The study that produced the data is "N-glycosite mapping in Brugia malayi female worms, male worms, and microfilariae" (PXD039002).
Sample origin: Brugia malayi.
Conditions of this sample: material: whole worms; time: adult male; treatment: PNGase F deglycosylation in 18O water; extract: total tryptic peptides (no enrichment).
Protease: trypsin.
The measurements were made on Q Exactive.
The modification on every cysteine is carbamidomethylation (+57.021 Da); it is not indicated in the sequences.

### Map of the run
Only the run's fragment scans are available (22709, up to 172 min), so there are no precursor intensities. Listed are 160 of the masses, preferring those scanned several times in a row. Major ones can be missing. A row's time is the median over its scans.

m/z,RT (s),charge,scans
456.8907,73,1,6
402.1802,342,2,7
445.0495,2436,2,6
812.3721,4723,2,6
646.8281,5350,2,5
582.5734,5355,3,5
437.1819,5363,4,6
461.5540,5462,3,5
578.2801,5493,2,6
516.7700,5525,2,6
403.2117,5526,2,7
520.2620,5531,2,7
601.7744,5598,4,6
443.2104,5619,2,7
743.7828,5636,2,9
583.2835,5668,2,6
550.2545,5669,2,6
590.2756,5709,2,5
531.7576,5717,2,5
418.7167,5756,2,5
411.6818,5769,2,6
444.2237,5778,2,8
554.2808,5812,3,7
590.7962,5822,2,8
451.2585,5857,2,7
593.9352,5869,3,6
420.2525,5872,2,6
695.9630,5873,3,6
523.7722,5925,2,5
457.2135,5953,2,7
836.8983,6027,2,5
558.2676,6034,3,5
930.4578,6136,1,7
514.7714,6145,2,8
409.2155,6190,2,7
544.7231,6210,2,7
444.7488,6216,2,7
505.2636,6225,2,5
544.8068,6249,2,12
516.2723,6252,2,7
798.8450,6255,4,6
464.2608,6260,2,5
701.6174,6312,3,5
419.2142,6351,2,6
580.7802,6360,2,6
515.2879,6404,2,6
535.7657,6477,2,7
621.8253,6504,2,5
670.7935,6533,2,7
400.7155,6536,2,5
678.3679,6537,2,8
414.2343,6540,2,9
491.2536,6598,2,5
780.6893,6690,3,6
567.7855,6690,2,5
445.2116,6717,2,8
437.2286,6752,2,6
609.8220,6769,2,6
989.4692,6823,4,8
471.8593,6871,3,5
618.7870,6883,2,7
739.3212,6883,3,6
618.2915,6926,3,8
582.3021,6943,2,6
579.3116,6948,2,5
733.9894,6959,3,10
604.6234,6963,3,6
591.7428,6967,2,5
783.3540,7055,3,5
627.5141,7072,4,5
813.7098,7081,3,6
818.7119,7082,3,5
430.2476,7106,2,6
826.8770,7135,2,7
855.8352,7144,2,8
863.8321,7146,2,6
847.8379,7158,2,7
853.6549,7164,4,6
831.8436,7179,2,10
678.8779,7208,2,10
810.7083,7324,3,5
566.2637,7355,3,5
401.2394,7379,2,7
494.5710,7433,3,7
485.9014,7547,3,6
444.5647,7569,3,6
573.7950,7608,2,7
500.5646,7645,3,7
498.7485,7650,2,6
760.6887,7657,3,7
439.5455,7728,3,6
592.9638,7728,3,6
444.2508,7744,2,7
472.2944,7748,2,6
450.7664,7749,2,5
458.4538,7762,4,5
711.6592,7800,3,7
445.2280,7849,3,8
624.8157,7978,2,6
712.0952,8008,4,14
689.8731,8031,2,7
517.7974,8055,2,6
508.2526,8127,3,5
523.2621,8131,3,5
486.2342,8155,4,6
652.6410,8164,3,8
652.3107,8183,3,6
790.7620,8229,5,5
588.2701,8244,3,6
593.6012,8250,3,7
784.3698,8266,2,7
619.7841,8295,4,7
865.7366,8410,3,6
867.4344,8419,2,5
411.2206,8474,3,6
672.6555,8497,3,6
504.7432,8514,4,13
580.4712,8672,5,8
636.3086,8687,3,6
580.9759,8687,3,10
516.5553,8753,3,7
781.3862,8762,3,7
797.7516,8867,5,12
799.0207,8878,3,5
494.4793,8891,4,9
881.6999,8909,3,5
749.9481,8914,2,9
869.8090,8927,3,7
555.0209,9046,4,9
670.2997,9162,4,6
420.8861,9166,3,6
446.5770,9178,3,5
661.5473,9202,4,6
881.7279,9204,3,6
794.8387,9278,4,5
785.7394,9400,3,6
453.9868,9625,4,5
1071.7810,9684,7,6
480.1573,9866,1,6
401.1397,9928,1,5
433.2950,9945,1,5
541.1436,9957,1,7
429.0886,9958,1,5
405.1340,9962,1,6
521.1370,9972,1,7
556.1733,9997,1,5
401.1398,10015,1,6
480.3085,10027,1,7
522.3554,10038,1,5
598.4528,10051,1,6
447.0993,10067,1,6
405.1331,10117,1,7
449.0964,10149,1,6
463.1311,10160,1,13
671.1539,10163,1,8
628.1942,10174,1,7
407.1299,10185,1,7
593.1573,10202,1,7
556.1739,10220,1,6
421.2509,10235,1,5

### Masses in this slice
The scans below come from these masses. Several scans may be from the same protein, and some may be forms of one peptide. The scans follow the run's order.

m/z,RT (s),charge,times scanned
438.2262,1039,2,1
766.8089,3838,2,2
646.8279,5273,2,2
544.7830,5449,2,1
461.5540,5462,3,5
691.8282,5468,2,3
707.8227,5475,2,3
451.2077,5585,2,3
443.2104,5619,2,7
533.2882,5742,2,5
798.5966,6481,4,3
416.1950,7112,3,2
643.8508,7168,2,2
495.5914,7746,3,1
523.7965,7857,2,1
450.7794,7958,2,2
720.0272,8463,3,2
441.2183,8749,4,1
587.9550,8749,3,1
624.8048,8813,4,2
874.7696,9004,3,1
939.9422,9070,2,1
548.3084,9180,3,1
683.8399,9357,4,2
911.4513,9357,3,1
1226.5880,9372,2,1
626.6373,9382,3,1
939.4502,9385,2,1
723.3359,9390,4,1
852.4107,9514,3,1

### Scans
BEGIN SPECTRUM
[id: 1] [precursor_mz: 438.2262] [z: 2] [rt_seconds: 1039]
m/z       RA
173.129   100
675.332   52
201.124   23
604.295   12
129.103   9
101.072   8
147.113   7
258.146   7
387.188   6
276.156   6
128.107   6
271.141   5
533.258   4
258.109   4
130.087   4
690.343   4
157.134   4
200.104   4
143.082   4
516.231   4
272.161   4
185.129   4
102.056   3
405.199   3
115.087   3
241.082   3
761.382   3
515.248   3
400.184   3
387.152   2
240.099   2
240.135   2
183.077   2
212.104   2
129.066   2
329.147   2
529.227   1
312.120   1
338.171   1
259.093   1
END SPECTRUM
Plausible peptides:
1) SLAAQEEK	very strong, 99%
From: BMA-SPC-1 (Bma-spc-1, A0A0H5S2L4)
What each peak is: 147.11 -> y1 +K | 276.16 -> y2 +E | 405.20 -> y3 +E | 533.26 -> y4 +Q | 604.30 -> y5 +A | 675.33 -> y6 +A | 338.17 -> y6 2+ | 201.12 -> b2 +SL | 272.16 -> b3 +A | 129.10 -> y1-H2O | 130.09 -> y1-NH3 | 258.15 -> y2-H2O | 387.19 -> y3-H2O | 515.25 -> y4-H2O | 516.23 -> y4-NH3 | 173.13 -> a2 | 115.09 -> internal AA-CO | 143.08 -> internal AA | 157.13 -> internal LA-CO | 185.13 -> internal LA | 200.10 -> internal AQ | 240.10 -> internal QE-H2O | 241.08 -> internal EE-H2O | 258.11 -> internal QE | 259.09 -> internal EE | 271.14 -> internal AAQ | 329.15 -> internal AQE | 387.15 -> internal QEE | 400.18 -> internal AAQE | 101.07 -> imm Q | 102.06 -> imm E

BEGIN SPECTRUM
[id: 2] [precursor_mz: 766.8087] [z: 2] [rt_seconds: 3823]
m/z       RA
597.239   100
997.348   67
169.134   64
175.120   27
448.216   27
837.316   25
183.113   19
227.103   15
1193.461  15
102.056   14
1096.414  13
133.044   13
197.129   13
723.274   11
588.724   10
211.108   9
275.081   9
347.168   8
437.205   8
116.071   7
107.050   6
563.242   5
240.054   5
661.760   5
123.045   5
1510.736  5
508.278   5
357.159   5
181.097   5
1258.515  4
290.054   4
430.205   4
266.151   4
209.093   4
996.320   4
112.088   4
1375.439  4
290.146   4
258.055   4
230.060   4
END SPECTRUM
Plausible peptides:
1) (pyro)-QVEPVCNCDTGDR	very strong, 99%
From: Bm9941 (Bm9941, A0A1I9G2C4)
What each peak is: 175.12 -> y1 +R | 290.15 -> y2 +D | 347.17 -> y3 +G | 448.22 -> y4 +T | 563.24 -> y5 +D | 723.27 -> y6 +C | 837.32 -> y7 +N | 997.35 -> y8 +C | 1096.41 -> y9 +V | 1193.46 -> y10 +P | 597.24 -> y10 2+ | 661.76 -> y11 2+ +E | 211.11 -> b2 +(pyro)-QV | 437.21 -> b4 +EP | 430.21 -> y4-H2O | 588.72 -> y10-NH3 2+ | 183.11 -> a2 | 169.13 -> internal PV-CO | 197.13 -> internal PV | 209.09 -> internal EP-H2O | 227.10 -> internal EP | 275.08 -> internal CN | 357.16 -> internal PVC | 102.06 -> imm E | 112.09 -> imm R-NH3 | 133.04 -> imm C(cam)

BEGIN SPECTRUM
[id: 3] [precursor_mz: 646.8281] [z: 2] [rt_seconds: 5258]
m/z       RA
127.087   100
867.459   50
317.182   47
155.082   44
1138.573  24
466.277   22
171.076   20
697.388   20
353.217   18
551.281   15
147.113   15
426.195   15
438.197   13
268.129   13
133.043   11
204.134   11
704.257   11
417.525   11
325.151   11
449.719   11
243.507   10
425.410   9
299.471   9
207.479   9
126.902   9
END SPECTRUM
Plausible peptides:
1) GPP(ox)GTP(ox)GPP(ox)GIP(ox)GK	moderate, 70%
From: Bm9941 (Bm9941, A0A1I9G2C4), if the peptide is right
What each peak is: 147.11 -> y1 +K | 204.13 -> y2 +G | 317.18 -> y3 +P(ox) | 697.39 -> y7 | 867.46 -> y9 +P(ox)G | 1138.57 -> y12 +P(ox)GT | 155.08 -> b2 +GP | 268.13 -> b3 +P(ox) | 325.15 -> b4 +G | 426.20 -> b5 +T | 127.09 -> a2 | 171.08 -> internal P(ox)G | 438.20 -> internal P(ox)GPP(ox)G | 551.28 -> internal P(ox)GPP(ox)GI

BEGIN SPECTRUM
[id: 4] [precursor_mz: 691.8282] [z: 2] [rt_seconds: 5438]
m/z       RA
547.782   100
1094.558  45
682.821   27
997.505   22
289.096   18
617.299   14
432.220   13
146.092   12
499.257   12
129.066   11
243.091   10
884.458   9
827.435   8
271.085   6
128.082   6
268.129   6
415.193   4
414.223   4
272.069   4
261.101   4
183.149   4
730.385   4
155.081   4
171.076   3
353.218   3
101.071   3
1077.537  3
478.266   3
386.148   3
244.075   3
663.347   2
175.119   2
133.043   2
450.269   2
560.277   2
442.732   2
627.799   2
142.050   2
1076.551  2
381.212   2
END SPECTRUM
Plausible peptides:
1) QCPP(ox)GPIGQP(ox)GSR	moderate, 75%
From: Bm9941 (Bm9941, A0A1I9G2C4), if the peptide is right
What each peak is: 175.12 -> y1 +R | 432.22 -> y4 +P(ox)GS | 560.28 -> y5 +Q | 617.30 -> y6 +G | 730.39 -> y7 +I | 827.44 -> y8 +P | 414.22 -> y8 2+ | 884.46 -> y9 +G | 442.73 -> y9 2+ | 997.51 -> y10 +P(ox) | 499.26 -> y10 2+ | 1094.56 -> y11 +P | 547.78 -> y11 2+ | 627.80 -> y12 2+ +C | 289.10 -> b2 +QC | 386.15 -> b3 +P | 415.19 -> y4-NH3 | 1076.55 -> y11-H2O | 1077.54 -> y11-NH3 | 271.09 -> b2-H2O | 272.07 -> b2-NH3 | 101.07 -> a1 | 261.10 -> a2 | 682.82 -> p-H2O 2+ | 155.08 -> internal GP | 171.08 -> internal P(ox)G | 268.13 -> internal PP(ox)G | 381.21 -> internal P(ox)GPI | 478.27 -> internal PP(ox)GPI | 133.04 -> imm C(cam)

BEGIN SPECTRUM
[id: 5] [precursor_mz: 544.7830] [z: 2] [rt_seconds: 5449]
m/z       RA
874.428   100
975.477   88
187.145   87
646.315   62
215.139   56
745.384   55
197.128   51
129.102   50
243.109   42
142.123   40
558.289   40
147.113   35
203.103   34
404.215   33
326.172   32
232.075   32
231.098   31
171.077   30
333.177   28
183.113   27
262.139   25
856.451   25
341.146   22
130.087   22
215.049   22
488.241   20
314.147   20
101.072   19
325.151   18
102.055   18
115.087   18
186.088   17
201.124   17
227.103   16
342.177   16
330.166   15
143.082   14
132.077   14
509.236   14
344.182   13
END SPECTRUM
Plausible peptides:
1) ITEVNQAADK	very strong, 99%
From: BMA-SPC-1 (Bma-spc-1, A0A0H5S2L4)
What each peak is: 147.11 -> y1 +K | 262.14 -> y2 +D | 333.18 -> y3 +A | 404.22 -> y4 +A | 646.32 -> y6 +NQ | 745.38 -> y7 +V | 874.43 -> y8 +E | 975.48 -> y9 +T | 488.24 -> y9 2+ | 215.14 -> b2 +IT | 344.18 -> b3 +E | 129.10 -> y1-H2O | 130.09 -> y1-NH3 | 197.13 -> b2-H2O | 326.17 -> b3-H2O | 187.15 -> a2 | 115.09 -> internal AA-CO | 143.08 -> internal AA | 203.10 -> internal TE-CO | 231.10 -> internal TE | 243.11 -> internal NQ | 314.15 -> internal NQA | 330.17 -> internal TEV | 342.18 -> internal VNQ | 101.07 -> imm Q | 102.06 -> imm E

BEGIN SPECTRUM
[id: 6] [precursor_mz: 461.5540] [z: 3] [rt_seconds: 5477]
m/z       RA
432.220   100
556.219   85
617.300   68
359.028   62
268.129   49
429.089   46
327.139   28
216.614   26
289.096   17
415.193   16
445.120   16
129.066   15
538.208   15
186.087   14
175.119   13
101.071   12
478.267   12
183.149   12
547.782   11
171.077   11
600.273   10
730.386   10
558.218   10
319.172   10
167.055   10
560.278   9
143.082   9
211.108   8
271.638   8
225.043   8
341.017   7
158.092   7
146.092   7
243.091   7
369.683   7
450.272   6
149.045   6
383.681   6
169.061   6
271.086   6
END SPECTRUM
Plausible peptides:
1) QCPP(ox)GPIGQP(ox)GSR	moderate, 70%
From: Bm9941 (Bm9941, A0A1I9G2C4), if the peptide is right
What each peak is: 175.12 -> y1 +R | 319.17 -> y3 +GS | 432.22 -> y4 +P(ox) | 216.61 -> y4 2+ | 560.28 -> y5 +Q | 617.30 -> y6 +G | 730.39 -> y7 +I | 547.78 -> y11 2+ | 289.10 -> b2 +QC | 556.22 -> b5 +PP(ox)G | 158.09 -> y1-NH3 | 415.19 -> y4-NH3 | 271.64 -> y5-H2O 2+ | 600.27 -> y6-NH3 | 271.09 -> b2-H2O | 538.21 -> b5-H2O | 101.07 -> a1 | 143.08 -> internal P(ox)G-CO | 171.08 -> internal P(ox)G | 186.09 -> internal GQ | 211.11 -> internal PP(ox) | 268.13 -> internal PP(ox)G | 478.27 -> internal PP(ox)GPI

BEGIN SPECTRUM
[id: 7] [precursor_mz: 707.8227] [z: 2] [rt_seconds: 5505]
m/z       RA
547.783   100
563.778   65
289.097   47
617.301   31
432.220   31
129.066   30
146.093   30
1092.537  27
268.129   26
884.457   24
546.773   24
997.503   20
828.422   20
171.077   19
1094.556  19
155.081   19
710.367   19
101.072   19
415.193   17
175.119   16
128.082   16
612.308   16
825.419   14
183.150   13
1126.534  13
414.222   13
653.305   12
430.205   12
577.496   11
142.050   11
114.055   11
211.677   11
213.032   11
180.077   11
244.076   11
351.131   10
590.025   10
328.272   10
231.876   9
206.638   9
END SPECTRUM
Plausible peptides:
1) QCP(ox)P(ox)GP(ox)IGQP(ox)GSR	weak, 40%
From: Bm9941 (Bm9941, A0A1I9G2C4), if the peptide is right
What each peak is: 175.12 -> y1 +R | 432.22 -> y4 +P(ox)GS | 617.30 -> y6 +GQ | 563.78 -> y11 2+ | 289.10 -> b2 +QC | 415.19 -> y4-NH3 | 825.42 -> y8-H2O | 101.07 -> a1

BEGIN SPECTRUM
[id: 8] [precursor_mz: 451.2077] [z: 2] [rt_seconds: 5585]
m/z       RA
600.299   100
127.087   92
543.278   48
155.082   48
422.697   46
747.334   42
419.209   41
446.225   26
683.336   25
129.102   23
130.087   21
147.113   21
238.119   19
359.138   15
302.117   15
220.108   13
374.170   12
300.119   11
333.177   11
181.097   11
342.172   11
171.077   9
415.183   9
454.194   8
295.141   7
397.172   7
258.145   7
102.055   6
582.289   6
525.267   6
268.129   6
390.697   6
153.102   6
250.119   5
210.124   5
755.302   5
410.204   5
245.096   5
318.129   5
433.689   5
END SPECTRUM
Plausible peptides:
1) GPM(ox)GPP(ox)GEK	strong, 90%
From: Bm9941 (Bm9941, A0A1I9G2C4)
What each peak is: 147.11 -> y1 +K | 333.18 -> y3 +GE | 446.23 -> y4 +P(ox) | 543.28 -> y5 +P | 600.30 -> y6 +G | 747.33 -> y7 +M(ox) | 374.17 -> y7 2+ | 422.70 -> y8 2+ +P | 155.08 -> b2 +GP | 302.12 -> b3 +M(ox) | 359.14 -> b4 +G | 755.30 -> b8 | 129.10 -> y1-H2O | 130.09 -> y1-NH3 | 258.15 -> y2-H2O | 525.27 -> y5-H2O | 582.29 -> y6-H2O | 683.34 -> y7-CH4SO | 342.17 -> y7-CH4SO 2+ | 390.70 -> y8-CH4SO 2+ | 238.12 -> b3-CH4SO | 295.14 -> b4-CH4SO | 127.09 -> a2 | 419.21 -> p-CH4SO 2+ | 171.08 -> internal P(ox)G | 245.10 -> internal PM(ox) | 268.13 -> internal GPP(ox) | 300.12 -> internal P(ox)GE | 397.17 -> internal PP(ox)GE | 102.06 -> imm E

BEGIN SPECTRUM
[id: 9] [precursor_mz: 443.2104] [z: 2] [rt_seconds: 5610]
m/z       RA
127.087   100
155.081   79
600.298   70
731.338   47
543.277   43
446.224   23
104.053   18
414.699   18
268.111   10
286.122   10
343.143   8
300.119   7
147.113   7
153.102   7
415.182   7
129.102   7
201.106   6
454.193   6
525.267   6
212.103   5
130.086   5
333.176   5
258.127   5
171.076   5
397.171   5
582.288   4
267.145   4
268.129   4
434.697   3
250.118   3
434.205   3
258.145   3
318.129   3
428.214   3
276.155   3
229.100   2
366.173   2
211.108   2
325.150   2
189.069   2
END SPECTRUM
Relative to scan 8, the neutral mass is about 15.99 Da lighter. Recurring here: scan 8's b2, y1, y3, y4, y5 and y6. Shifted by that mass, divided by the ion's charge: that scan's b3 to 286.12, b4 to 343.14, y7 to 731.34, y7 2+ to 366.17, y8 2+ to 414.70.
Plausible peptides:
1) GPMGPP(ox)GEK	very strong, 99%
From: Bm9941 (Bm9941, A0A1I9G2C4)
What each peak is: 147.11 -> y1 +K | 276.16 -> y2 +E | 333.18 -> y3 +G | 446.22 -> y4 +P(ox) | 543.28 -> y5 +P | 600.30 -> y6 +G | 731.34 -> y7 +M | 366.17 -> y7 2+ | 414.70 -> y8 2+ +P | 155.08 -> b2 +GP | 286.12 -> b3 +M | 343.14 -> b4 +G | 129.10 -> y1-H2O | 130.09 -> y1-NH3 | 258.15 -> y2-H2O | 428.21 -> y4-H2O | 525.27 -> y5-H2O | 582.29 -> y6-H2O | 268.11 -> b3-H2O | 127.09 -> a2 | 258.13 -> a3 | 434.21 -> p-H2O 2+ | 434.70 -> p-NH3 2+ | 171.08 -> internal P(ox)G | 189.07 -> internal MG | 201.11 -> internal PM-CO | 211.11 -> internal PP(ox) | 229.10 -> internal PM | 268.13 -> internal GPP(ox) | 300.12 -> internal P(ox)GE | 325.15 -> internal GPP(ox)G | 397.17 -> internal PP(ox)GE | 104.05 -> imm M

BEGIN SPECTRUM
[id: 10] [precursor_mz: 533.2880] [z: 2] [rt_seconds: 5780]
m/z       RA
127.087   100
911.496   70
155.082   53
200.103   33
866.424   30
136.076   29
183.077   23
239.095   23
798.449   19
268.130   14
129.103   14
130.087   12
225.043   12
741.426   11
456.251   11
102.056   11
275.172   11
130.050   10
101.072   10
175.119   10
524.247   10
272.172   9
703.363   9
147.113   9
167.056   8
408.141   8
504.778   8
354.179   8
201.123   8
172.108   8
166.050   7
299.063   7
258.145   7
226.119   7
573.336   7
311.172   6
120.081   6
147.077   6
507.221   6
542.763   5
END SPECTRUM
Plausible peptides:
1) GPP(ox)GPAGQIGAK	strong, 90%
From: Bm9941 (Bm9941, A0A1I9G2C4)
What each peak is: 147.11 -> y1 +K | 275.17 -> y3 +GA | 573.34 -> y6 +GQI | 741.43 -> y8 +PA | 798.45 -> y9 +G | 911.50 -> y10 +P(ox) | 456.25 -> y10 2+ | 504.78 -> y11 2+ +P | 155.08 -> b2 +GP | 268.13 -> b3 +P(ox) | 129.10 -> y1-H2O | 130.09 -> y1-NH3 | 201.12 -> y2-NH3 | 258.15 -> y3-NH3 | 127.09 -> a2 | 226.12 -> internal GPA | 354.18 -> internal PAGQ | 524.25 -> internal P(ox)GPAGQ | 101.07 -> imm Q

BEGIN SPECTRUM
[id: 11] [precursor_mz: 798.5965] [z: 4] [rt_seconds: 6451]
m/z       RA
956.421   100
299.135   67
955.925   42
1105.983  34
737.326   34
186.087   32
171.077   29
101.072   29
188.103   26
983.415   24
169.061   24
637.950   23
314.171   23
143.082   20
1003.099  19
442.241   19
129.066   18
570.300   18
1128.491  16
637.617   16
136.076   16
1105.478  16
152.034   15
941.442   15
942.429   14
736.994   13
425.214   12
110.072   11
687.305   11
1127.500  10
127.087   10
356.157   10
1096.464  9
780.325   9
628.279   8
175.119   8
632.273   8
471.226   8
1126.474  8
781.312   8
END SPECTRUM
Plausible peptides:
1) GQP(ox)GPSGNSGQP(ox)GQP(ox)GYQGHQGEP(ox)GSNGAP(ox)GPR	very weak, 35%
From: Bm9941 (Bm9941, A0A1I9G2C4), if the peptide is right
What each peak is: 175.12 -> y1 +R | 442.24 -> y4 +P(ox)GP | 570.30 -> y6 +GA | 941.44 -> y10 | 471.23 -> y10 2+ | 1127.50 -> y12 +GE | 628.28 -> y13 2+ +Q | 955.93 -> y19 2+ | 637.62 -> y19 3+ | 736.99 -> y22 3+ +P(ox)GQ | 186.09 -> b2 +GQ | 299.14 -> b3 +P(ox) | 356.16 -> b4 +G | 983.42 -> b11 | 1096.46 -> b12 +P(ox) | 425.21 -> y4-NH3 | 169.06 -> b2-NH3 | 780.33 -> b9-H2O | 781.31 -> b9-NH3 | 129.07 -> internal GA | 143.08 -> internal P(ox)G-CO | 171.08 -> internal P(ox)G | 101.07 -> imm Q | 110.07 -> imm H | 136.08 -> imm Y | 637.95 -> y19 3+ isotope

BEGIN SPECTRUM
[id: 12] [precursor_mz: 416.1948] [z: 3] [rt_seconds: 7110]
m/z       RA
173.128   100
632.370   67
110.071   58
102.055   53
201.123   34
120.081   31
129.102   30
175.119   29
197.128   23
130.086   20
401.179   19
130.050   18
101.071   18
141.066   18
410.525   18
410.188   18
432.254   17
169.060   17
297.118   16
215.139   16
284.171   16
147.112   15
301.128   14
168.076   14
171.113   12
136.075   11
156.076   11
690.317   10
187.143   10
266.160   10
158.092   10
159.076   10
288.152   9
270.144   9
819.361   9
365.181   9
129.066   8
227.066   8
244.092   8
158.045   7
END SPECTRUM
Plausible peptides:
1) QGEIEDQYHK	very strong, 99%
From: BMA-SPC-1 (Bma-spc-1, A0A0H5S2L4)
What each peak is: 147.11 -> y1 +K | 284.17 -> y2 +H | 288.15 -> y4 2+ +QY | 690.32 -> y5 +D | 819.36 -> y6 +E | 410.19 -> y6 2+ | 129.10 -> y1-H2O | 130.09 -> y1-NH3 | 266.16 -> y2-H2O | 401.18 -> y6-H2O 2+ | 168.08 -> b2-H2O | 169.06 -> b2-NH3 | 297.12 -> b3-H2O | 101.07 -> a1 | 158.09 -> a2 | 102.06 -> imm E | 110.07 -> imm H | 136.08 -> imm Y

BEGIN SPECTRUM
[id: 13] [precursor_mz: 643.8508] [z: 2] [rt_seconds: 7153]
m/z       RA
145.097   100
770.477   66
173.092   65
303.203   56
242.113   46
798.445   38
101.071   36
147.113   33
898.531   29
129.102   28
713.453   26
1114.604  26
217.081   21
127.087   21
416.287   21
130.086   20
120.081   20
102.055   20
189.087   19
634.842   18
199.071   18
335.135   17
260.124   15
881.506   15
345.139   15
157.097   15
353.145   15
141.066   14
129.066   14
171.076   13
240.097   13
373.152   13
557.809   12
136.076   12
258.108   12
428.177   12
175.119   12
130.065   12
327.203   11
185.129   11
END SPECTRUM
Plausible peptides:
1) TASEQGPSLIGVK	very strong, 99%
From: BMA-SPC-1 (Bma-spc-1, A0A0H5S2L4)
What each peak is: 147.11 -> y1 +K | 303.20 -> y3 +GV | 416.29 -> y4 +I | 713.45 -> y7 +PSL | 770.48 -> y8 +G | 898.53 -> y9 +Q | 1114.60 -> y11 +SE | 557.81 -> y11 2+ | 173.09 -> b2 +TA | 260.12 -> b3 +S | 129.10 -> y1-H2O | 130.09 -> y1-NH3 | 881.51 -> y9-NH3 | 242.11 -> b3-H2O | 145.10 -> a2 | 634.84 -> p-H2O 2+ | 157.10 -> internal GV | 189.09 -> internal SE-CO | 199.07 -> internal SE-H2O | 217.08 -> internal SE | 240.10 -> internal EQ-H2O | 258.11 -> internal EQ | 345.14 -> internal SEQ | 101.07 -> imm Q | 102.06 -> imm E

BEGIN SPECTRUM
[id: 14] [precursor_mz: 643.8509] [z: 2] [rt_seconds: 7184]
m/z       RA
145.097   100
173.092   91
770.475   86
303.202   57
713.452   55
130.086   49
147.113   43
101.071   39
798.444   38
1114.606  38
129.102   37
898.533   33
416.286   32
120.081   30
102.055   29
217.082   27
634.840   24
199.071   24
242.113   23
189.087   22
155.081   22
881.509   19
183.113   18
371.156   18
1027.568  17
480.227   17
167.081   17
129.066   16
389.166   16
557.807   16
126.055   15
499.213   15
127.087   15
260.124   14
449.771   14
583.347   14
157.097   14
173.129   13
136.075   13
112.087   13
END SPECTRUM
Same precursor as scan 13. Shared peaks include that scan's y1, y3, y4, y7, y8, y9, y11 and y11 2+.
Plausible peptides:
1) TASEQGPSLIGVK	very strong, 99%
From: BMA-SPC-1 (Bma-spc-1, A0A0H5S2L4)
What each peak is: 147.11 -> y1 +K | 303.20 -> y3 +GV | 416.29 -> y4 +I | 713.45 -> y7 +PSL | 770.48 -> y8 +G | 898.53 -> y9 +Q | 449.77 -> y9 2+ | 1027.57 -> y10 +E | 1114.61 -> y11 +S | 557.81 -> y11 2+ | 173.09 -> b2 +TA | 260.12 -> b3 +S | 389.17 -> b4 +E | 129.10 -> y1-H2O | 130.09 -> y1-NH3 | 881.51 -> y9-NH3 | 155.08 -> b2-H2O | 242.11 -> b3-H2O | 371.16 -> b4-H2O | 499.21 -> b5-H2O | 145.10 -> a2 | 634.84 -> p-H2O 2+ | 157.10 -> internal GV | 189.09 -> internal SE-CO | 199.07 -> internal SE-H2O | 217.08 -> internal SE | 101.07 -> imm Q | 102.06 -> imm E

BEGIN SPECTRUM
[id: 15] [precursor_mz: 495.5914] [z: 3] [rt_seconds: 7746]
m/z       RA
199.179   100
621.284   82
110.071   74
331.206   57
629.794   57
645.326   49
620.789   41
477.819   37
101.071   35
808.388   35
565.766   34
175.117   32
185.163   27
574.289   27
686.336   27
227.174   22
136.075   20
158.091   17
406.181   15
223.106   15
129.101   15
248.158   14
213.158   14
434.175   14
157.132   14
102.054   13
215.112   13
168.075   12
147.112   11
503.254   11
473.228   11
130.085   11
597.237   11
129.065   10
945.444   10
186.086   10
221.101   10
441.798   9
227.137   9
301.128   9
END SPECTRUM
Plausible peptides:
1) LIQGQHYAAGDVGR	very strong, 99%
From: BMA-SPC-1 (Bma-spc-1, A0A0H5S2L4)
What each peak is: 175.12 -> y1 +R | 331.21 -> y3 +VG | 503.25 -> y5 +GD | 574.29 -> y6 +A | 645.33 -> y7 +A | 808.39 -> y8 +Y | 945.44 -> y9 +H | 473.23 -> y9 2+ | 565.77 -> y11 2+ +GQ | 629.79 -> y12 2+ +Q | 686.34 -> y13 2+ +I | 227.17 -> b2 +LI | 158.09 -> y1-NH3 | 215.11 -> y2-NH3 | 620.79 -> y12-H2O 2+ | 621.28 -> y12-NH3 2+ | 199.18 -> a2 | 129.07 -> internal AG | 186.09 -> internal QG | 301.13 -> internal HY | 101.07 -> imm Q | 110.07 -> imm H | 136.08 -> imm Y

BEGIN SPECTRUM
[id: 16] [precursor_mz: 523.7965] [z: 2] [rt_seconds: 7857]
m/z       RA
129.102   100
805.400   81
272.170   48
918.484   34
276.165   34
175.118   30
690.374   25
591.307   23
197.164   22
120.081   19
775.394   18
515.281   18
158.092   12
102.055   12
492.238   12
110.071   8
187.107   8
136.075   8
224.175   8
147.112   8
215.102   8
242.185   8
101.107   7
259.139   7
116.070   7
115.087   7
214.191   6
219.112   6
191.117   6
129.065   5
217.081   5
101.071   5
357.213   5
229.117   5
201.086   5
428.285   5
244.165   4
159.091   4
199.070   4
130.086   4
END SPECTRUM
Plausible peptides: none found

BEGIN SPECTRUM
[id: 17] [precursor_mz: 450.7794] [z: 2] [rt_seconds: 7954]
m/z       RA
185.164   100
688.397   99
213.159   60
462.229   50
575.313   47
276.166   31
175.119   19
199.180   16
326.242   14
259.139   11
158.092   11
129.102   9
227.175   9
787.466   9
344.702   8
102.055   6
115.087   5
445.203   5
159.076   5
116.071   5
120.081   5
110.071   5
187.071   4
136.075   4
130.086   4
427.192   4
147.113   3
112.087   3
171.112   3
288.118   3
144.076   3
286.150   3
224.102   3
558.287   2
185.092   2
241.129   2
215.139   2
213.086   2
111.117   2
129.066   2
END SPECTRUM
Plausible peptides:
1) LVLLGETR	very strong, 99%
From: BMA-SPC-1 (Bma-spc-1, A0A0H5S2L4)
What each peak is: 175.12 -> y1 +R | 276.17 -> y2 +T | 462.23 -> y4 +GE | 575.31 -> y5 +L | 688.40 -> y6 +L | 344.70 -> y6 2+ | 787.47 -> y7 +V | 213.16 -> b2 +LV | 326.24 -> b3 +L | 158.09 -> y1-NH3 | 259.14 -> y2-NH3 | 445.20 -> y4-NH3 | 558.29 -> y5-NH3 | 185.16 -> a2 | 159.08 -> internal GE-CO | 171.11 -> internal LG | 187.07 -> internal GE | 199.18 -> internal LL-CO | 227.18 -> internal LL | 288.12 -> internal GET | 102.06 -> imm E | 112.09 -> imm R-NH3

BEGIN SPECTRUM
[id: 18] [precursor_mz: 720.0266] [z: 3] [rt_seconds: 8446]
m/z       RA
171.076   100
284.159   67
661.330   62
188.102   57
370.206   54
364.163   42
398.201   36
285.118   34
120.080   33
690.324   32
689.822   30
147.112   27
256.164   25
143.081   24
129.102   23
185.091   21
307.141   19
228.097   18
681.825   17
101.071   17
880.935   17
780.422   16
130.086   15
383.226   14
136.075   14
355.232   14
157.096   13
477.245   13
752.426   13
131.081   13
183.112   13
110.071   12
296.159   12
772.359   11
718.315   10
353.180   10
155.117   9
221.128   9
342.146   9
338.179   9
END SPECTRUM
Plausible peptides:
1) GGP(ox)GLP(ox)GIVPPM(ox)TFQP(ox)AIGCK	very weak, 25%
2) GGP(ox)GLP(ox)GIVPP(ox)MTFQP(ox)AIGCK	very weak, 5%
3) GGP(ox)GLP(ox)GIVP(ox)PMTFQP(ox)AIGCK	very weak, 5%
From: Bm9941 (Bm9941, A0A1I9G2C4), if the peptide is right
What each peak is, taking the likeliest candidate: 147.11 -> y1 +K | 307.14 -> y2 +C | 364.16 -> y3 +G | 477.25 -> y4 +I | 661.33 -> y6 +P(ox)A | 689.82 -> y12 2+ | 880.94 -> y16 2+ | 228.10 -> b3 +GGP(ox) | 285.12 -> b4 +G | 398.20 -> b5 +L | 780.42 -> b9 | 129.10 -> y1-H2O | 130.09 -> y1-NH3 | 772.36 -> y7-NH3 | 370.21 -> a5 | 752.43 -> a9 | 284.16 -> internal P(ox)GL | 342.15 -> internal PPM(ox) | 383.23 -> internal P(ox)GIV | 718.32 -> internal PPM(ox)TFQ | 101.07 -> imm Q | 120.08 -> imm F | 690.32 -> y12 2+ isotope

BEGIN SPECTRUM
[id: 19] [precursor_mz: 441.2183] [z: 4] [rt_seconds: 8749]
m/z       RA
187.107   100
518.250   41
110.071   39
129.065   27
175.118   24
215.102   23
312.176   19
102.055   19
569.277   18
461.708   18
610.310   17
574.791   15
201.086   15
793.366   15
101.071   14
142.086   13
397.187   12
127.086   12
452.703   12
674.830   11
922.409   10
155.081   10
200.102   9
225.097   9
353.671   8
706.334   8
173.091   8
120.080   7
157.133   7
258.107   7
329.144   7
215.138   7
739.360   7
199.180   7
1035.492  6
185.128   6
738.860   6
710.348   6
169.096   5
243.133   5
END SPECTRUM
Plausible peptides:
1) DVAGAEALLESHQEHR	very strong, 99%
From: BMA-SPC-1 (Bma-spc-1, A0A0H5S2L4)
What each peak is: 175.12 -> y1 +R | 312.18 -> y2 +H | 569.28 -> y4 +QE | 706.33 -> y5 +H | 353.67 -> y5 2+ | 793.37 -> y6 +S | 397.19 -> y6 2+ | 922.41 -> y7 +E | 461.71 -> y7 2+ | 1035.49 -> y8 +L | 518.25 -> y8 2+ | 574.79 -> y9 2+ +L | 610.31 -> y10 2+ +A | 674.83 -> y11 2+ +E | 710.35 -> y12 2+ +A | 738.86 -> y13 2+ +G | 215.10 -> b2 +DV | 452.70 -> y7-H2O 2+ | 187.11 -> a2 | 129.07 -> internal AG | 157.13 -> internal AL-CO | 173.09 -> internal AE-CO | 185.13 -> internal AL | 200.10 -> internal AGA | 201.09 -> internal AE | 215.14 -> internal LE-CO | 225.10 -> internal SH | 243.13 -> internal LE | 258.11 -> internal QE | 329.14 -> internal AGAE | 101.07 -> imm Q | 102.06 -> imm E | 110.07 -> imm H | 739.36 -> y13 2+ isotope

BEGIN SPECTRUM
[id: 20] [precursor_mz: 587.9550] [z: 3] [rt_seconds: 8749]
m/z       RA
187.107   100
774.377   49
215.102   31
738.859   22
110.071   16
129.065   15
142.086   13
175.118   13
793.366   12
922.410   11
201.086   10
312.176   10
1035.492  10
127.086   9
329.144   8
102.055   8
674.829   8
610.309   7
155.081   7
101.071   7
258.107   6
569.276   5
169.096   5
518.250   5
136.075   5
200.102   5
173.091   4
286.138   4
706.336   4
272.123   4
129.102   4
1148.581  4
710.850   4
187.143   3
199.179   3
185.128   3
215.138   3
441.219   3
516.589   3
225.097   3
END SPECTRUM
Same neutral mass as scan 19, in a different charge state and at about the same time. Recurring here: that scan's y5, y6, y7, y8, y8 2+, y10 2+, y11 2+ and y13 2+.
Plausible peptides:
1) DVAGAEALLESHQEHR	very strong, 99%
From: BMA-SPC-1 (Bma-spc-1, A0A0H5S2L4)
What each peak is: 175.12 -> y1 +R | 312.18 -> y2 +H | 441.22 -> y3 +E | 569.28 -> y4 +Q | 706.34 -> y5 +H | 793.37 -> y6 +S | 922.41 -> y7 +E | 1035.49 -> y8 +L | 518.25 -> y8 2+ | 1148.58 -> y9 +L | 610.31 -> y10 2+ +A | 674.83 -> y11 2+ +E | 738.86 -> y13 2+ +GA | 774.38 -> y14 2+ +A | 516.59 -> y14 3+ | 215.10 -> b2 +DV | 286.14 -> b3 +A | 187.11 -> a2 | 129.07 -> internal AG | 173.09 -> internal AE-CO | 185.13 -> internal AL | 200.10 -> internal AGA | 201.09 -> internal AE | 225.10 -> internal SH | 258.11 -> internal QE | 272.12 -> internal AEA | 329.14 -> internal AGAE | 101.07 -> imm Q | 102.06 -> imm E | 110.07 -> imm H

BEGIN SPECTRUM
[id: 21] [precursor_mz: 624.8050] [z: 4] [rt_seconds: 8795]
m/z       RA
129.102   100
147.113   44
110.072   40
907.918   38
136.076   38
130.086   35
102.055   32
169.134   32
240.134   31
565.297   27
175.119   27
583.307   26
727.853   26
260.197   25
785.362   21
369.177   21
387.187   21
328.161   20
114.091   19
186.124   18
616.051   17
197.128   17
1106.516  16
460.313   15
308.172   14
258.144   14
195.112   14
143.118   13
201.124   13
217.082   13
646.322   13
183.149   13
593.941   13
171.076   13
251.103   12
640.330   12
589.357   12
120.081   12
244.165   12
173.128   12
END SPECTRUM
Plausible peptides:
1) EKEPVVGSTDYGKDEDSAESLLK	very strong, 99%
From: BMA-SPC-1 (Bma-spc-1, A0A0H5S2L4)
What each peak is: 147.11 -> y1 +K | 260.20 -> y2 +L | 460.31 -> y4 +SL | 589.36 -> y5 +E | 1106.52 -> y10 | 646.32 -> y12 2+ +GK | 727.85 -> y13 2+ +Y | 785.36 -> y14 2+ +D | 907.92 -> y17 2+ +GST | 258.14 -> b2 +EK | 387.19 -> b3 +E | 583.31 -> b5 +PV | 129.10 -> y1-H2O | 130.09 -> y1-NH3 | 240.13 -> b2-H2O | 369.18 -> b3-H2O | 565.30 -> b5-H2O | 102.06 -> a1 | 169.13 -> internal PV-CO | 173.13 -> internal SL-CO | 186.12 -> internal GK | 197.13 -> internal PV | 201.12 -> internal SL | 217.08 -> internal TD | 136.08 -> imm Y

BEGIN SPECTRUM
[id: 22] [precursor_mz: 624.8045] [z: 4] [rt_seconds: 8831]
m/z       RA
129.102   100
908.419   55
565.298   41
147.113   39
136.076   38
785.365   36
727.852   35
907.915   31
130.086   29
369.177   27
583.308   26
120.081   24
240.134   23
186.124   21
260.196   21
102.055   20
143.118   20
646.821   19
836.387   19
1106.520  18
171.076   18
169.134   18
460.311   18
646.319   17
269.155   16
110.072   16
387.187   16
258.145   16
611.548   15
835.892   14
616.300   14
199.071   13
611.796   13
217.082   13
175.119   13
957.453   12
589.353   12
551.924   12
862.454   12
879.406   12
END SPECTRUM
The same precursor as scan 21. Shared peaks include scan 21's y2, y4, y5, y10, y12 2+, y13 2+, y14 2+ and y17 2+.
Plausible peptides:
1) EKEPVVGSTDYGKDEDSAESLLK	very strong, 99%
From: BMA-SPC-1 (Bma-spc-1, A0A0H5S2L4)
What each peak is: 147.11 -> y1 +K | 260.20 -> y2 +L | 460.31 -> y4 +SL | 589.35 -> y5 +E | 862.45 -> y8 +DSA | 1106.52 -> y10 +DE | 646.32 -> y12 2+ +GK | 727.85 -> y13 2+ +Y | 785.37 -> y14 2+ +D | 835.89 -> y15 2+ +T | 879.41 -> y16 2+ +S | 907.92 -> y17 2+ +G | 957.45 -> y18 2+ +V | 258.15 -> b2 +EK | 387.19 -> b3 +E | 583.31 -> b5 +PV | 129.10 -> y1-H2O | 130.09 -> y1-NH3 | 240.13 -> b2-H2O | 369.18 -> b3-H2O | 565.30 -> b5-H2O | 102.06 -> a1 | 186.12 -> internal GK | 199.07 -> internal TD-H2O | 217.08 -> internal TD | 136.08 -> imm Y | 646.82 -> y12 2+ isotope | 836.39 -> y15 2+ isotope | 908.42 -> y17 2+ isotope

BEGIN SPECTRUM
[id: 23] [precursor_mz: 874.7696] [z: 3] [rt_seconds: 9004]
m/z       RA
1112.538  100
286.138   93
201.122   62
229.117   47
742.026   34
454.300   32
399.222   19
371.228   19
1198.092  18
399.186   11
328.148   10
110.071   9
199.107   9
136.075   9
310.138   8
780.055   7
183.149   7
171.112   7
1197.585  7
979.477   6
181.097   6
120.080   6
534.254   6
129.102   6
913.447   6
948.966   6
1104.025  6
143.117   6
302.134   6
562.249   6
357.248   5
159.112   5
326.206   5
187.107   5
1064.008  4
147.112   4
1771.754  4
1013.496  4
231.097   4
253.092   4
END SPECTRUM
Plausible peptides:
1) DLGLPTEAYVEVQEVHDDGTPPIK	strong, 90%
From: 26S proteasome non-ATPase regulatory subunit 7 (bma-rpn-8, A0A0K0IZC4)
What each peak is: 147.11 -> y1 +K | 357.25 -> y3 +PI | 454.30 -> y4 +P | 979.48 -> y9 | 913.45 -> y16 2+ | 948.97 -> y17 2+ +A | 1013.50 -> y18 2+ +E | 1064.01 -> y19 2+ +T | 1112.54 -> y20 2+ +P | 1197.59 -> y22 2+ +GL | 229.12 -> b2 +DL | 286.14 -> b3 +G | 399.22 -> b4 +L | 129.10 -> y1-H2O | 1104.03 -> y20-NH3 2+ | 201.12 -> a2 | 371.23 -> a4 | 143.12 -> internal LG-CO | 171.11 -> internal LG | 181.10 -> internal PT-H2O | 199.11 -> internal PT | 231.10 -> internal TE | 253.09 -> internal HD | 302.13 -> internal TEA | 310.14 -> internal PTE-H2O | 328.15 -> internal PTE | 399.19 -> internal PTEA | 562.25 -> internal PTEAY | 110.07 -> imm H | 136.08 -> imm Y | 1198.09 -> y22 2+ isotope

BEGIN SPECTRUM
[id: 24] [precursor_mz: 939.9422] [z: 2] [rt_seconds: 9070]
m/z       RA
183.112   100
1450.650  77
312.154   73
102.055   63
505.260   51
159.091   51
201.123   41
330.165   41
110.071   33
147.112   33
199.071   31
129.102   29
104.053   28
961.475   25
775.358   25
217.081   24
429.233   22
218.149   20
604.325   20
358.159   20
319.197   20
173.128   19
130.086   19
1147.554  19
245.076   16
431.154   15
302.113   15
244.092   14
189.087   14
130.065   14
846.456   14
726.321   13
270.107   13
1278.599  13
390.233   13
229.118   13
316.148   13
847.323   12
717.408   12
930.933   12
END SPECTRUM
Plausible peptides:
1) LSEVN(deam)GMWDELVDATAK	very strong, 98%
From: BMA-SPC-1 (Bma-spc-1, A0A0H5S2L4)
What each peak is: 147.11 -> y1 +K | 218.15 -> y2 +A | 319.20 -> y3 +T | 390.23 -> y4 +A | 505.26 -> y5 +D | 604.33 -> y6 +V | 717.41 -> y7 +L | 846.46 -> y8 +E | 961.48 -> y9 +D | 1147.55 -> y10 +W | 1278.60 -> y11 +M | 1450.65 -> y13 +N(deam)G | 775.36 -> y14 2+ +V | 201.12 -> b2 +LS | 330.17 -> b3 +E | 429.23 -> b4 +V | 129.10 -> y1-H2O | 130.09 -> y1-NH3 | 183.11 -> b2-H2O | 312.15 -> b3-H2O | 173.13 -> a2 | 930.93 -> p-H2O 2+ | 189.09 -> internal SE-CO | 199.07 -> internal SE-H2O | 217.08 -> internal SE | 229.12 -> internal EV | 245.08 -> internal DE | 302.11 -> internal WD | 316.15 -> internal SEV | 358.16 -> internal DEL | 431.15 -> internal WDE | 102.06 -> imm E | 104.05 -> imm M | 159.09 -> imm W

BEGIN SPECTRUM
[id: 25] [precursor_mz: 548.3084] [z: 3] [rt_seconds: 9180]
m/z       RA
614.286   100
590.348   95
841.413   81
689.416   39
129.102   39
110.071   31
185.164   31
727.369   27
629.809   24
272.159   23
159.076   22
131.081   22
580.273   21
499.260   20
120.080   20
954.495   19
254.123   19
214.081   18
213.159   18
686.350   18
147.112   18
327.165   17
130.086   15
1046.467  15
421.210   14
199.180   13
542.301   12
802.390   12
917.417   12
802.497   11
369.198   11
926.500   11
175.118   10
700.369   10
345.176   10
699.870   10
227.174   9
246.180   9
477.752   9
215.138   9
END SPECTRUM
Plausible peptides:
1) NRLDDINLVGSSLVK	very strong, 99%
From: BMA-SPC-1 (Bma-spc-1, A0A0H5S2L4)
What each peak is: 147.11 -> y1 +K | 246.18 -> y2 +V | 590.35 -> y6 | 689.42 -> y7 +V | 802.50 -> y8 +L | 499.26 -> b4 | 614.29 -> b5 +D | 727.37 -> b6 +I | 841.41 -> b7 +N | 421.21 -> b7 2+ | 954.50 -> b8 +L | 477.75 -> b8 2+ | 129.10 -> y1-H2O | 130.09 -> y1-NH3 | 215.14 -> y4-NH3 2+ | 254.12 -> b2-NH3 | 926.50 -> a8 | 542.30 -> p-H2O 3+ | 185.16 -> internal LV-CO | 213.16 -> internal LV | 345.18 -> internal GSSL

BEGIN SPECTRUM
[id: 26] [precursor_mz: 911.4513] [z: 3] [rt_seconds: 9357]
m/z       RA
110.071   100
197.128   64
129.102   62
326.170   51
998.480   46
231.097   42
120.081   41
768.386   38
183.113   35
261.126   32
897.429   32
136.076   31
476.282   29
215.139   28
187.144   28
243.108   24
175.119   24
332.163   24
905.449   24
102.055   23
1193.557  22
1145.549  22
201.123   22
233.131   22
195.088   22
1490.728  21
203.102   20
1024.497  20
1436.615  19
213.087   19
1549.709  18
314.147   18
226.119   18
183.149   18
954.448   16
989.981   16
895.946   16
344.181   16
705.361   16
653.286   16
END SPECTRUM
Plausible peptides:
1) ITEVNQAADKLIDEGHTEYETISR	very strong, 99%
From: BMA-SPC-1 (Bma-spc-1, A0A0H5S2L4)
What each peak is: 175.12 -> y1 +R | 476.28 -> y4 +TIS | 768.39 -> y6 +YE | 897.43 -> y7 +E | 998.48 -> y8 +T | 1436.62 -> y12 | 1549.71 -> y13 +I | 895.95 -> y15 2+ +KL | 1024.50 -> y18 2+ +AAD | 1145.55 -> y20 2+ +NQ | 215.14 -> b2 +IT | 344.18 -> b3 +E | 197.13 -> b2-H2O | 326.17 -> b3-H2O | 187.14 -> a2 | 905.45 -> p-H2O 3+ | 183.11 -> internal IS-H2O | 195.09 -> internal GH | 201.12 -> internal IS | 203.10 -> internal TE-CO | 213.09 -> internal TE-H2O | 231.10 -> internal TE | 243.11 -> internal NQ | 314.15 -> internal NQA | 102.06 -> imm E | 110.07 -> imm H | 136.08 -> imm Y

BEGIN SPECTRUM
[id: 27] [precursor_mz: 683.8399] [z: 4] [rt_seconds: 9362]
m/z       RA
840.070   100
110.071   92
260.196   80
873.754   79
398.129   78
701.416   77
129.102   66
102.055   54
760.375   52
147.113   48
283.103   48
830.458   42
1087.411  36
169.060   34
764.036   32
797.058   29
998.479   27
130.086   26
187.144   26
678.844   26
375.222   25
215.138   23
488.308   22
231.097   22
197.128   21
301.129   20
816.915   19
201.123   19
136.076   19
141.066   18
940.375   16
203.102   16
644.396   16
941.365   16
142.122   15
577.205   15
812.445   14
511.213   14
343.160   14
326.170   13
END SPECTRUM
Plausible peptides:
1) ITEVNQAADKLIDEGHTEYETISR	weak, 60%
From: BMA-SPC-1 (Bma-spc-1, A0A0H5S2L4), if the peptide is right
What each peak is: 998.48 -> y8 | 764.04 -> y20 3+ | 797.06 -> y21 3+ +V | 840.07 -> y22 3+ +E | 873.75 -> y23 3+ +T | 215.14 -> b2 +IT | 197.13 -> b2-H2O | 326.17 -> b3-H2O | 187.14 -> a2 | 343.16 -> internal EVN | 102.06 -> imm E | 110.07 -> imm H | 136.08 -> imm Y

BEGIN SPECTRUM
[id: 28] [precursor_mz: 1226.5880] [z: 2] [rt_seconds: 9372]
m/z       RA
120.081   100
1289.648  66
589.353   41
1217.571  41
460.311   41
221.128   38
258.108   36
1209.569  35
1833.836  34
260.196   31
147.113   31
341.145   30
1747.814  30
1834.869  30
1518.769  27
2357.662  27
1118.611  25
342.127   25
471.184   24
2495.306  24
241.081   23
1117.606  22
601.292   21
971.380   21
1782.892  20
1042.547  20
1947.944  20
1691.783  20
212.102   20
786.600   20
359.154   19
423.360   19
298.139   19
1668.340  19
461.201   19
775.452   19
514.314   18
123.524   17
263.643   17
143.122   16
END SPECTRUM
Plausible peptides:
1) QETFLSNDDLGDNLDSVESLIK	strong, 90%
From: BMA-SPC-1 (Bma-spc-1, A0A0H5S2L4)
What each peak is: 147.11 -> y1 +K | 260.20 -> y2 +I | 460.31 -> y4 +SL | 589.35 -> y5 +E | 775.45 -> y7 +SV | 1117.61 -> y10 +NLD | 1289.65 -> y12 +GD | 258.11 -> b2 +QE | 359.15 -> b3 +T | 241.08 -> b2-NH3 | 341.15 -> b3-H2O | 342.13 -> b3-NH3 | 601.29 -> b5-H2O | 1217.57 -> p-H2O 2+ | 120.08 -> imm F | 1118.61 -> y10 isotope

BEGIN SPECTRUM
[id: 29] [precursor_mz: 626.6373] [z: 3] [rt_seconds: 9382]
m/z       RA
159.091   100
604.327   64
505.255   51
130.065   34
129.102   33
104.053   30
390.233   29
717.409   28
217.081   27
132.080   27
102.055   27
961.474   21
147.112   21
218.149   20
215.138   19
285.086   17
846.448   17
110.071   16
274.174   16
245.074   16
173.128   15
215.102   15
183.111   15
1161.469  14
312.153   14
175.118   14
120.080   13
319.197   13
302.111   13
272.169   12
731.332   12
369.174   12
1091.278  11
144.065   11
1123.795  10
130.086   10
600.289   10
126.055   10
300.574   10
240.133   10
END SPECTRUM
Against scan 24, the neutral mass is about 0.98 Da lighter. Shared peaks include that scan's y2, y3, y4, y5, y6, y7, y8 and y9.
Plausible peptides:
1) LSEVNGMWDELVDATAK	very strong, 99%
From: BMA-SPC-1 (Bma-spc-1, A0A0H5S2L4)
What each peak is: 147.11 -> y1 +K | 218.15 -> y2 +A | 319.20 -> y3 +T | 390.23 -> y4 +A | 505.26 -> y5 +D | 604.33 -> y6 +V | 717.41 -> y7 +L | 846.45 -> y8 +E | 961.47 -> y9 +D | 600.29 -> b6 | 731.33 -> b7 +M | 1161.47 -> b10 +WDE | 129.10 -> y1-H2O | 130.09 -> y1-NH3 | 183.11 -> b2-H2O | 312.15 -> b3-H2O | 173.13 -> a2 | 215.10 -> internal VD | 217.08 -> internal SE | 245.07 -> internal DE | 302.11 -> internal WD | 102.06 -> imm E | 104.05 -> imm M | 159.09 -> imm W

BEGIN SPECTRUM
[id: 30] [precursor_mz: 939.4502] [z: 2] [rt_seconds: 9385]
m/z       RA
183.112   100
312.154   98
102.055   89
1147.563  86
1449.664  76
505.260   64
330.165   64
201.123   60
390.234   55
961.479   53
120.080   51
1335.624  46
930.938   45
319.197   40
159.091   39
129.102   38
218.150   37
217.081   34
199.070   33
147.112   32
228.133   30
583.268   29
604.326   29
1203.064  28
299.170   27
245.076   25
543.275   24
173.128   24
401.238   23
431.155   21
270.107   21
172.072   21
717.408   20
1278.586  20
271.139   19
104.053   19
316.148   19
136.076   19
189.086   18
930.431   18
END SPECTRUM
The same neutral mass as scan 29, at another charge and at about the same time. The peaks in common include that scan's y1, y2, y3, y4, y5, y6, y7 and y9.
Plausible peptides:
1) LSEVNGMWDELVDATAK	very strong, 99%
From: BMA-SPC-1 (Bma-spc-1, A0A0H5S2L4)
What each peak is: 147.11 -> y1 +K | 218.15 -> y2 +A | 319.20 -> y3 +T | 390.23 -> y4 +A | 505.26 -> y5 +D | 604.33 -> y6 +V | 717.41 -> y7 +L | 961.48 -> y9 +DE | 1147.56 -> y10 +W | 1335.62 -> y12 +GM | 1449.66 -> y13 +N | 201.12 -> b2 +LS | 330.17 -> b3 +E | 543.28 -> b5 +VN | 129.10 -> y1-H2O | 183.11 -> b2-H2O | 312.15 -> b3-H2O | 583.27 -> b6-NH3 | 173.13 -> a2 | 930.94 -> p-NH3 2+ | 172.07 -> internal NG | 189.09 -> internal SE-CO | 199.07 -> internal SE-H2O | 217.08 -> internal SE | 245.08 -> internal DE | 271.14 -> internal VNG | 316.15 -> internal SEV | 431.16 -> internal WDE | 102.06 -> imm E | 104.05 -> imm M | 159.09 -> imm W

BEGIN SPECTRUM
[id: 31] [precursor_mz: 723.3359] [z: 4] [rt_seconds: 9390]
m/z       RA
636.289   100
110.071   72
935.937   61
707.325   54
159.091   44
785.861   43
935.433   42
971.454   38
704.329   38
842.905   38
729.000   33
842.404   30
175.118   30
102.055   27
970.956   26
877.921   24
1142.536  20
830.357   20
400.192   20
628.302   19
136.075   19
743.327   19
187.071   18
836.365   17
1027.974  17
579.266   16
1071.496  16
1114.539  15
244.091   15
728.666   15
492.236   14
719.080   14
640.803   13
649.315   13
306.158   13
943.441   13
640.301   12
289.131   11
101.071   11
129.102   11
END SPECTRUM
Plausible peptides:
1) RQDLDDSLQAHQYLADANEAGSWMR	very strong, 99%
From: BMA-SPC-1 (Bma-spc-1, A0A0H5S2L4)
What each peak is: 175.12 -> y1 +R | 306.16 -> y2 +M | 492.24 -> y3 +W | 579.27 -> y4 +S | 636.29 -> y5 +G | 707.33 -> y6 +A | 836.37 -> y7 +E | 400.19 -> b3 +RQD | 628.30 -> b5 +LD | 743.33 -> b6 +D | 830.36 -> b7 +S | 943.44 -> b8 +L | 1071.50 -> b9 +Q | 1142.54 -> b10 +A | 640.30 -> b11 2+ +H | 704.33 -> b12 2+ +Q | 785.86 -> b13 2+ +Y | 842.40 -> b14 2+ +L | 877.92 -> b15 2+ +A | 935.43 -> b16 2+ +D | 970.96 -> b17 2+ +A | 1027.97 -> b18 2+ +N | 728.67 -> b19 3+ +E | 289.13 -> y2-NH3 | 1114.54 -> a10 | 719.08 -> p-NH3 4+ | 187.07 -> internal AD | 244.09 -> internal QD | 101.07 -> imm Q | 102.06 -> imm E | 110.07 -> imm H | 136.08 -> imm Y | 159.09 -> imm W | 640.80 -> b11 2+ isotope | 729.00 -> b19 3+ isotope | 842.91 -> b14 2+ isotope | 935.94 -> b16 2+ isotope | 971.45 -> b17 2+ isotope

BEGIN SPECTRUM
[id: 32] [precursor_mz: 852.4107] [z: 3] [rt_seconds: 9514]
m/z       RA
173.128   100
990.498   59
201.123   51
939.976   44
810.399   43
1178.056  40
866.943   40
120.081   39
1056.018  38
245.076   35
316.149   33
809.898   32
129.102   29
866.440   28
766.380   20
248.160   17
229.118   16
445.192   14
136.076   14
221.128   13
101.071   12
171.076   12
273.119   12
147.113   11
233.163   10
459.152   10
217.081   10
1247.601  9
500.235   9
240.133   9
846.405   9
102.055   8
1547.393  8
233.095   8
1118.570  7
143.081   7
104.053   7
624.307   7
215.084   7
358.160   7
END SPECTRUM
Plausible peptides:
1) SLDEMTFISGQVEEGLKNEAETK	very strong, 99%
From: Bm2295 (Bm2295, A0A5K1VCQ8)
What each peak is: 147.11 -> y1 +K | 248.16 -> y2 +T | 1118.57 -> y10 | 1247.60 -> y11 +E | 624.31 -> y11 2+ | 766.38 -> y14 2+ +GQV | 809.90 -> y15 2+ +S | 866.44 -> y16 2+ +I | 939.98 -> y17 2+ +F | 990.50 -> y18 2+ +T | 1056.02 -> y19 2+ +M | 1178.06 -> y21 2+ +DE | 201.12 -> b2 +SL | 316.15 -> b3 +D | 445.19 -> b4 +E | 129.10 -> y1-H2O | 173.13 -> a2 | 846.41 -> p-H2O 3+ | 215.08 -> internal MT-H2O | 217.08 -> internal DE-CO | 229.12 -> internal LD | 233.10 -> internal MT | 245.08 -> internal DE | 273.12 -> internal SGQ | 358.16 -> internal LDE | 101.07 -> imm Q | 102.06 -> imm E | 104.05 -> imm M | 120.08 -> imm F | 810.40 -> y15 2+ isotope | 866.94 -> y16 2+ isotope

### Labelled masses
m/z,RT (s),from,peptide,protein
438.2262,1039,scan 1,SLAAQEEK,Bma-spc-1
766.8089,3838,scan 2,(pyro)-QVEPVCNCDTGDR,Bm9941 (A0A1I9G2C4)
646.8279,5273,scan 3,GPP(ox)GTP(ox)GPP(ox)GIP(ox)GK (uncertain),"Bm9941 (A0A1I9G2C4), if the peptide is right"
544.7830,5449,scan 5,ITEVNQAADK,Bma-spc-1
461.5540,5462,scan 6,QCPP(ox)GPIGQP(ox)GSR (uncertain),"Bm9941 (A0A1I9G2C4), if the peptide is right"
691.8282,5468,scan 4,QCPP(ox)GPIGQP(ox)GSR (uncertain),"Bm9941 (A0A1I9G2C4), if the peptide is right"
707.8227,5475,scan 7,QCP(ox)P(ox)GP(ox)IGQP(ox)GSR (only a guess),"Bm9941 (A0A1I9G2C4), if the peptide is right"
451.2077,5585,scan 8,GPM(ox)GPP(ox)GEK,Bm9941 (A0A1I9G2C4)
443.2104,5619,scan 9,GPMGPP(ox)GEK,Bm9941 (A0A1I9G2C4)
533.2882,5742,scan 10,GPP(ox)GPAGQIGAK,Bm9941 (A0A1I9G2C4)
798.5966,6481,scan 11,GQP(ox)GPSGNSGQP(ox)GQP(ox)GYQGHQGEP(ox)GSNGAP(ox)GPR (only a guess),"Bm9941 (A0A1I9G2C4), if the peptide is right"
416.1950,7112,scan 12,QGEIEDQYHK,Bma-spc-1
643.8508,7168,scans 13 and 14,TASEQGPSLIGVK,Bma-spc-1
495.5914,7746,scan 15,LIQGQHYAAGDVGR,Bma-spc-1
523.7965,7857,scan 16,no label,-
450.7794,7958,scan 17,LVLLGETR,Bma-spc-1
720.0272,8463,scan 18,GGP(ox)GLP(ox)GIVPPM(ox)TFQP(ox)AIGCK (only a guess),"Bm9941 (A0A1I9G2C4), if the peptide is right"
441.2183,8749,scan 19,DVAGAEALLESHQEHR,Bma-spc-1
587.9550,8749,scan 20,DVAGAEALLESHQEHR,Bma-spc-1
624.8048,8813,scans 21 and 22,EKEPVVGSTDYGKDEDSAESLLK,Bma-spc-1
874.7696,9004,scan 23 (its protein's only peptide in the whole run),DLGLPTEAYVEVQEVHDDGTPPIK,bma-rpn-8 (rests on one peptide)
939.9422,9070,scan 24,LSEVN(deam)GMWDELVDATAK,Bma-spc-1
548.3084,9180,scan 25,NRLDDINLVGSSLVK,Bma-spc-1
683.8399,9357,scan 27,ITEVNQAADKLIDEGHTEYETISR (uncertain),"Bma-spc-1, if the peptide is right"
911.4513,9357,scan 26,ITEVNQAADKLIDEGHTEYETISR,Bma-spc-1
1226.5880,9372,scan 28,QETFLSNDDLGDNLDSVESLIK,Bma-spc-1
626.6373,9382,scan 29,LSEVNGMWDELVDATAK,Bma-spc-1
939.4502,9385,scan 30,LSEVNGMWDELVDATAK,Bma-spc-1
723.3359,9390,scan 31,RQDLDDSLQAHQYLADANEAGSWMR,Bma-spc-1
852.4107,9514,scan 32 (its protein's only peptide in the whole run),SLDEMTFISGQVEEGLKNEAETK,Bm2295 (A0A5K1VCQ8) (rests on one peptide)

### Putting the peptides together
- Scans 1, 5, 12, 13, 14, 15, 17, 19, 20, 21, 22, 24, 25, 26, 28, 29, 30 and 31: 13 peptides of BMA-SPC-1 (Bma-spc-1, A0A0H5S2L4). These scans cover residues 222-245, 409-424, 503-524, 532-539, 550-563, 643-657, 670-686, 900-947 and 1048-1078 of its 2424 residues. Scan 27 may belong here too.
- Scans 2, 8, 9 and 10: 3 peptides of Bm9941 (Bm9941, A0A1I9G2C4). These scans cover residues 71-83, 142-150 and 202-213 of its 283 residues. Scans 3, 4, 6, 7, 11 and 18 may belong here too.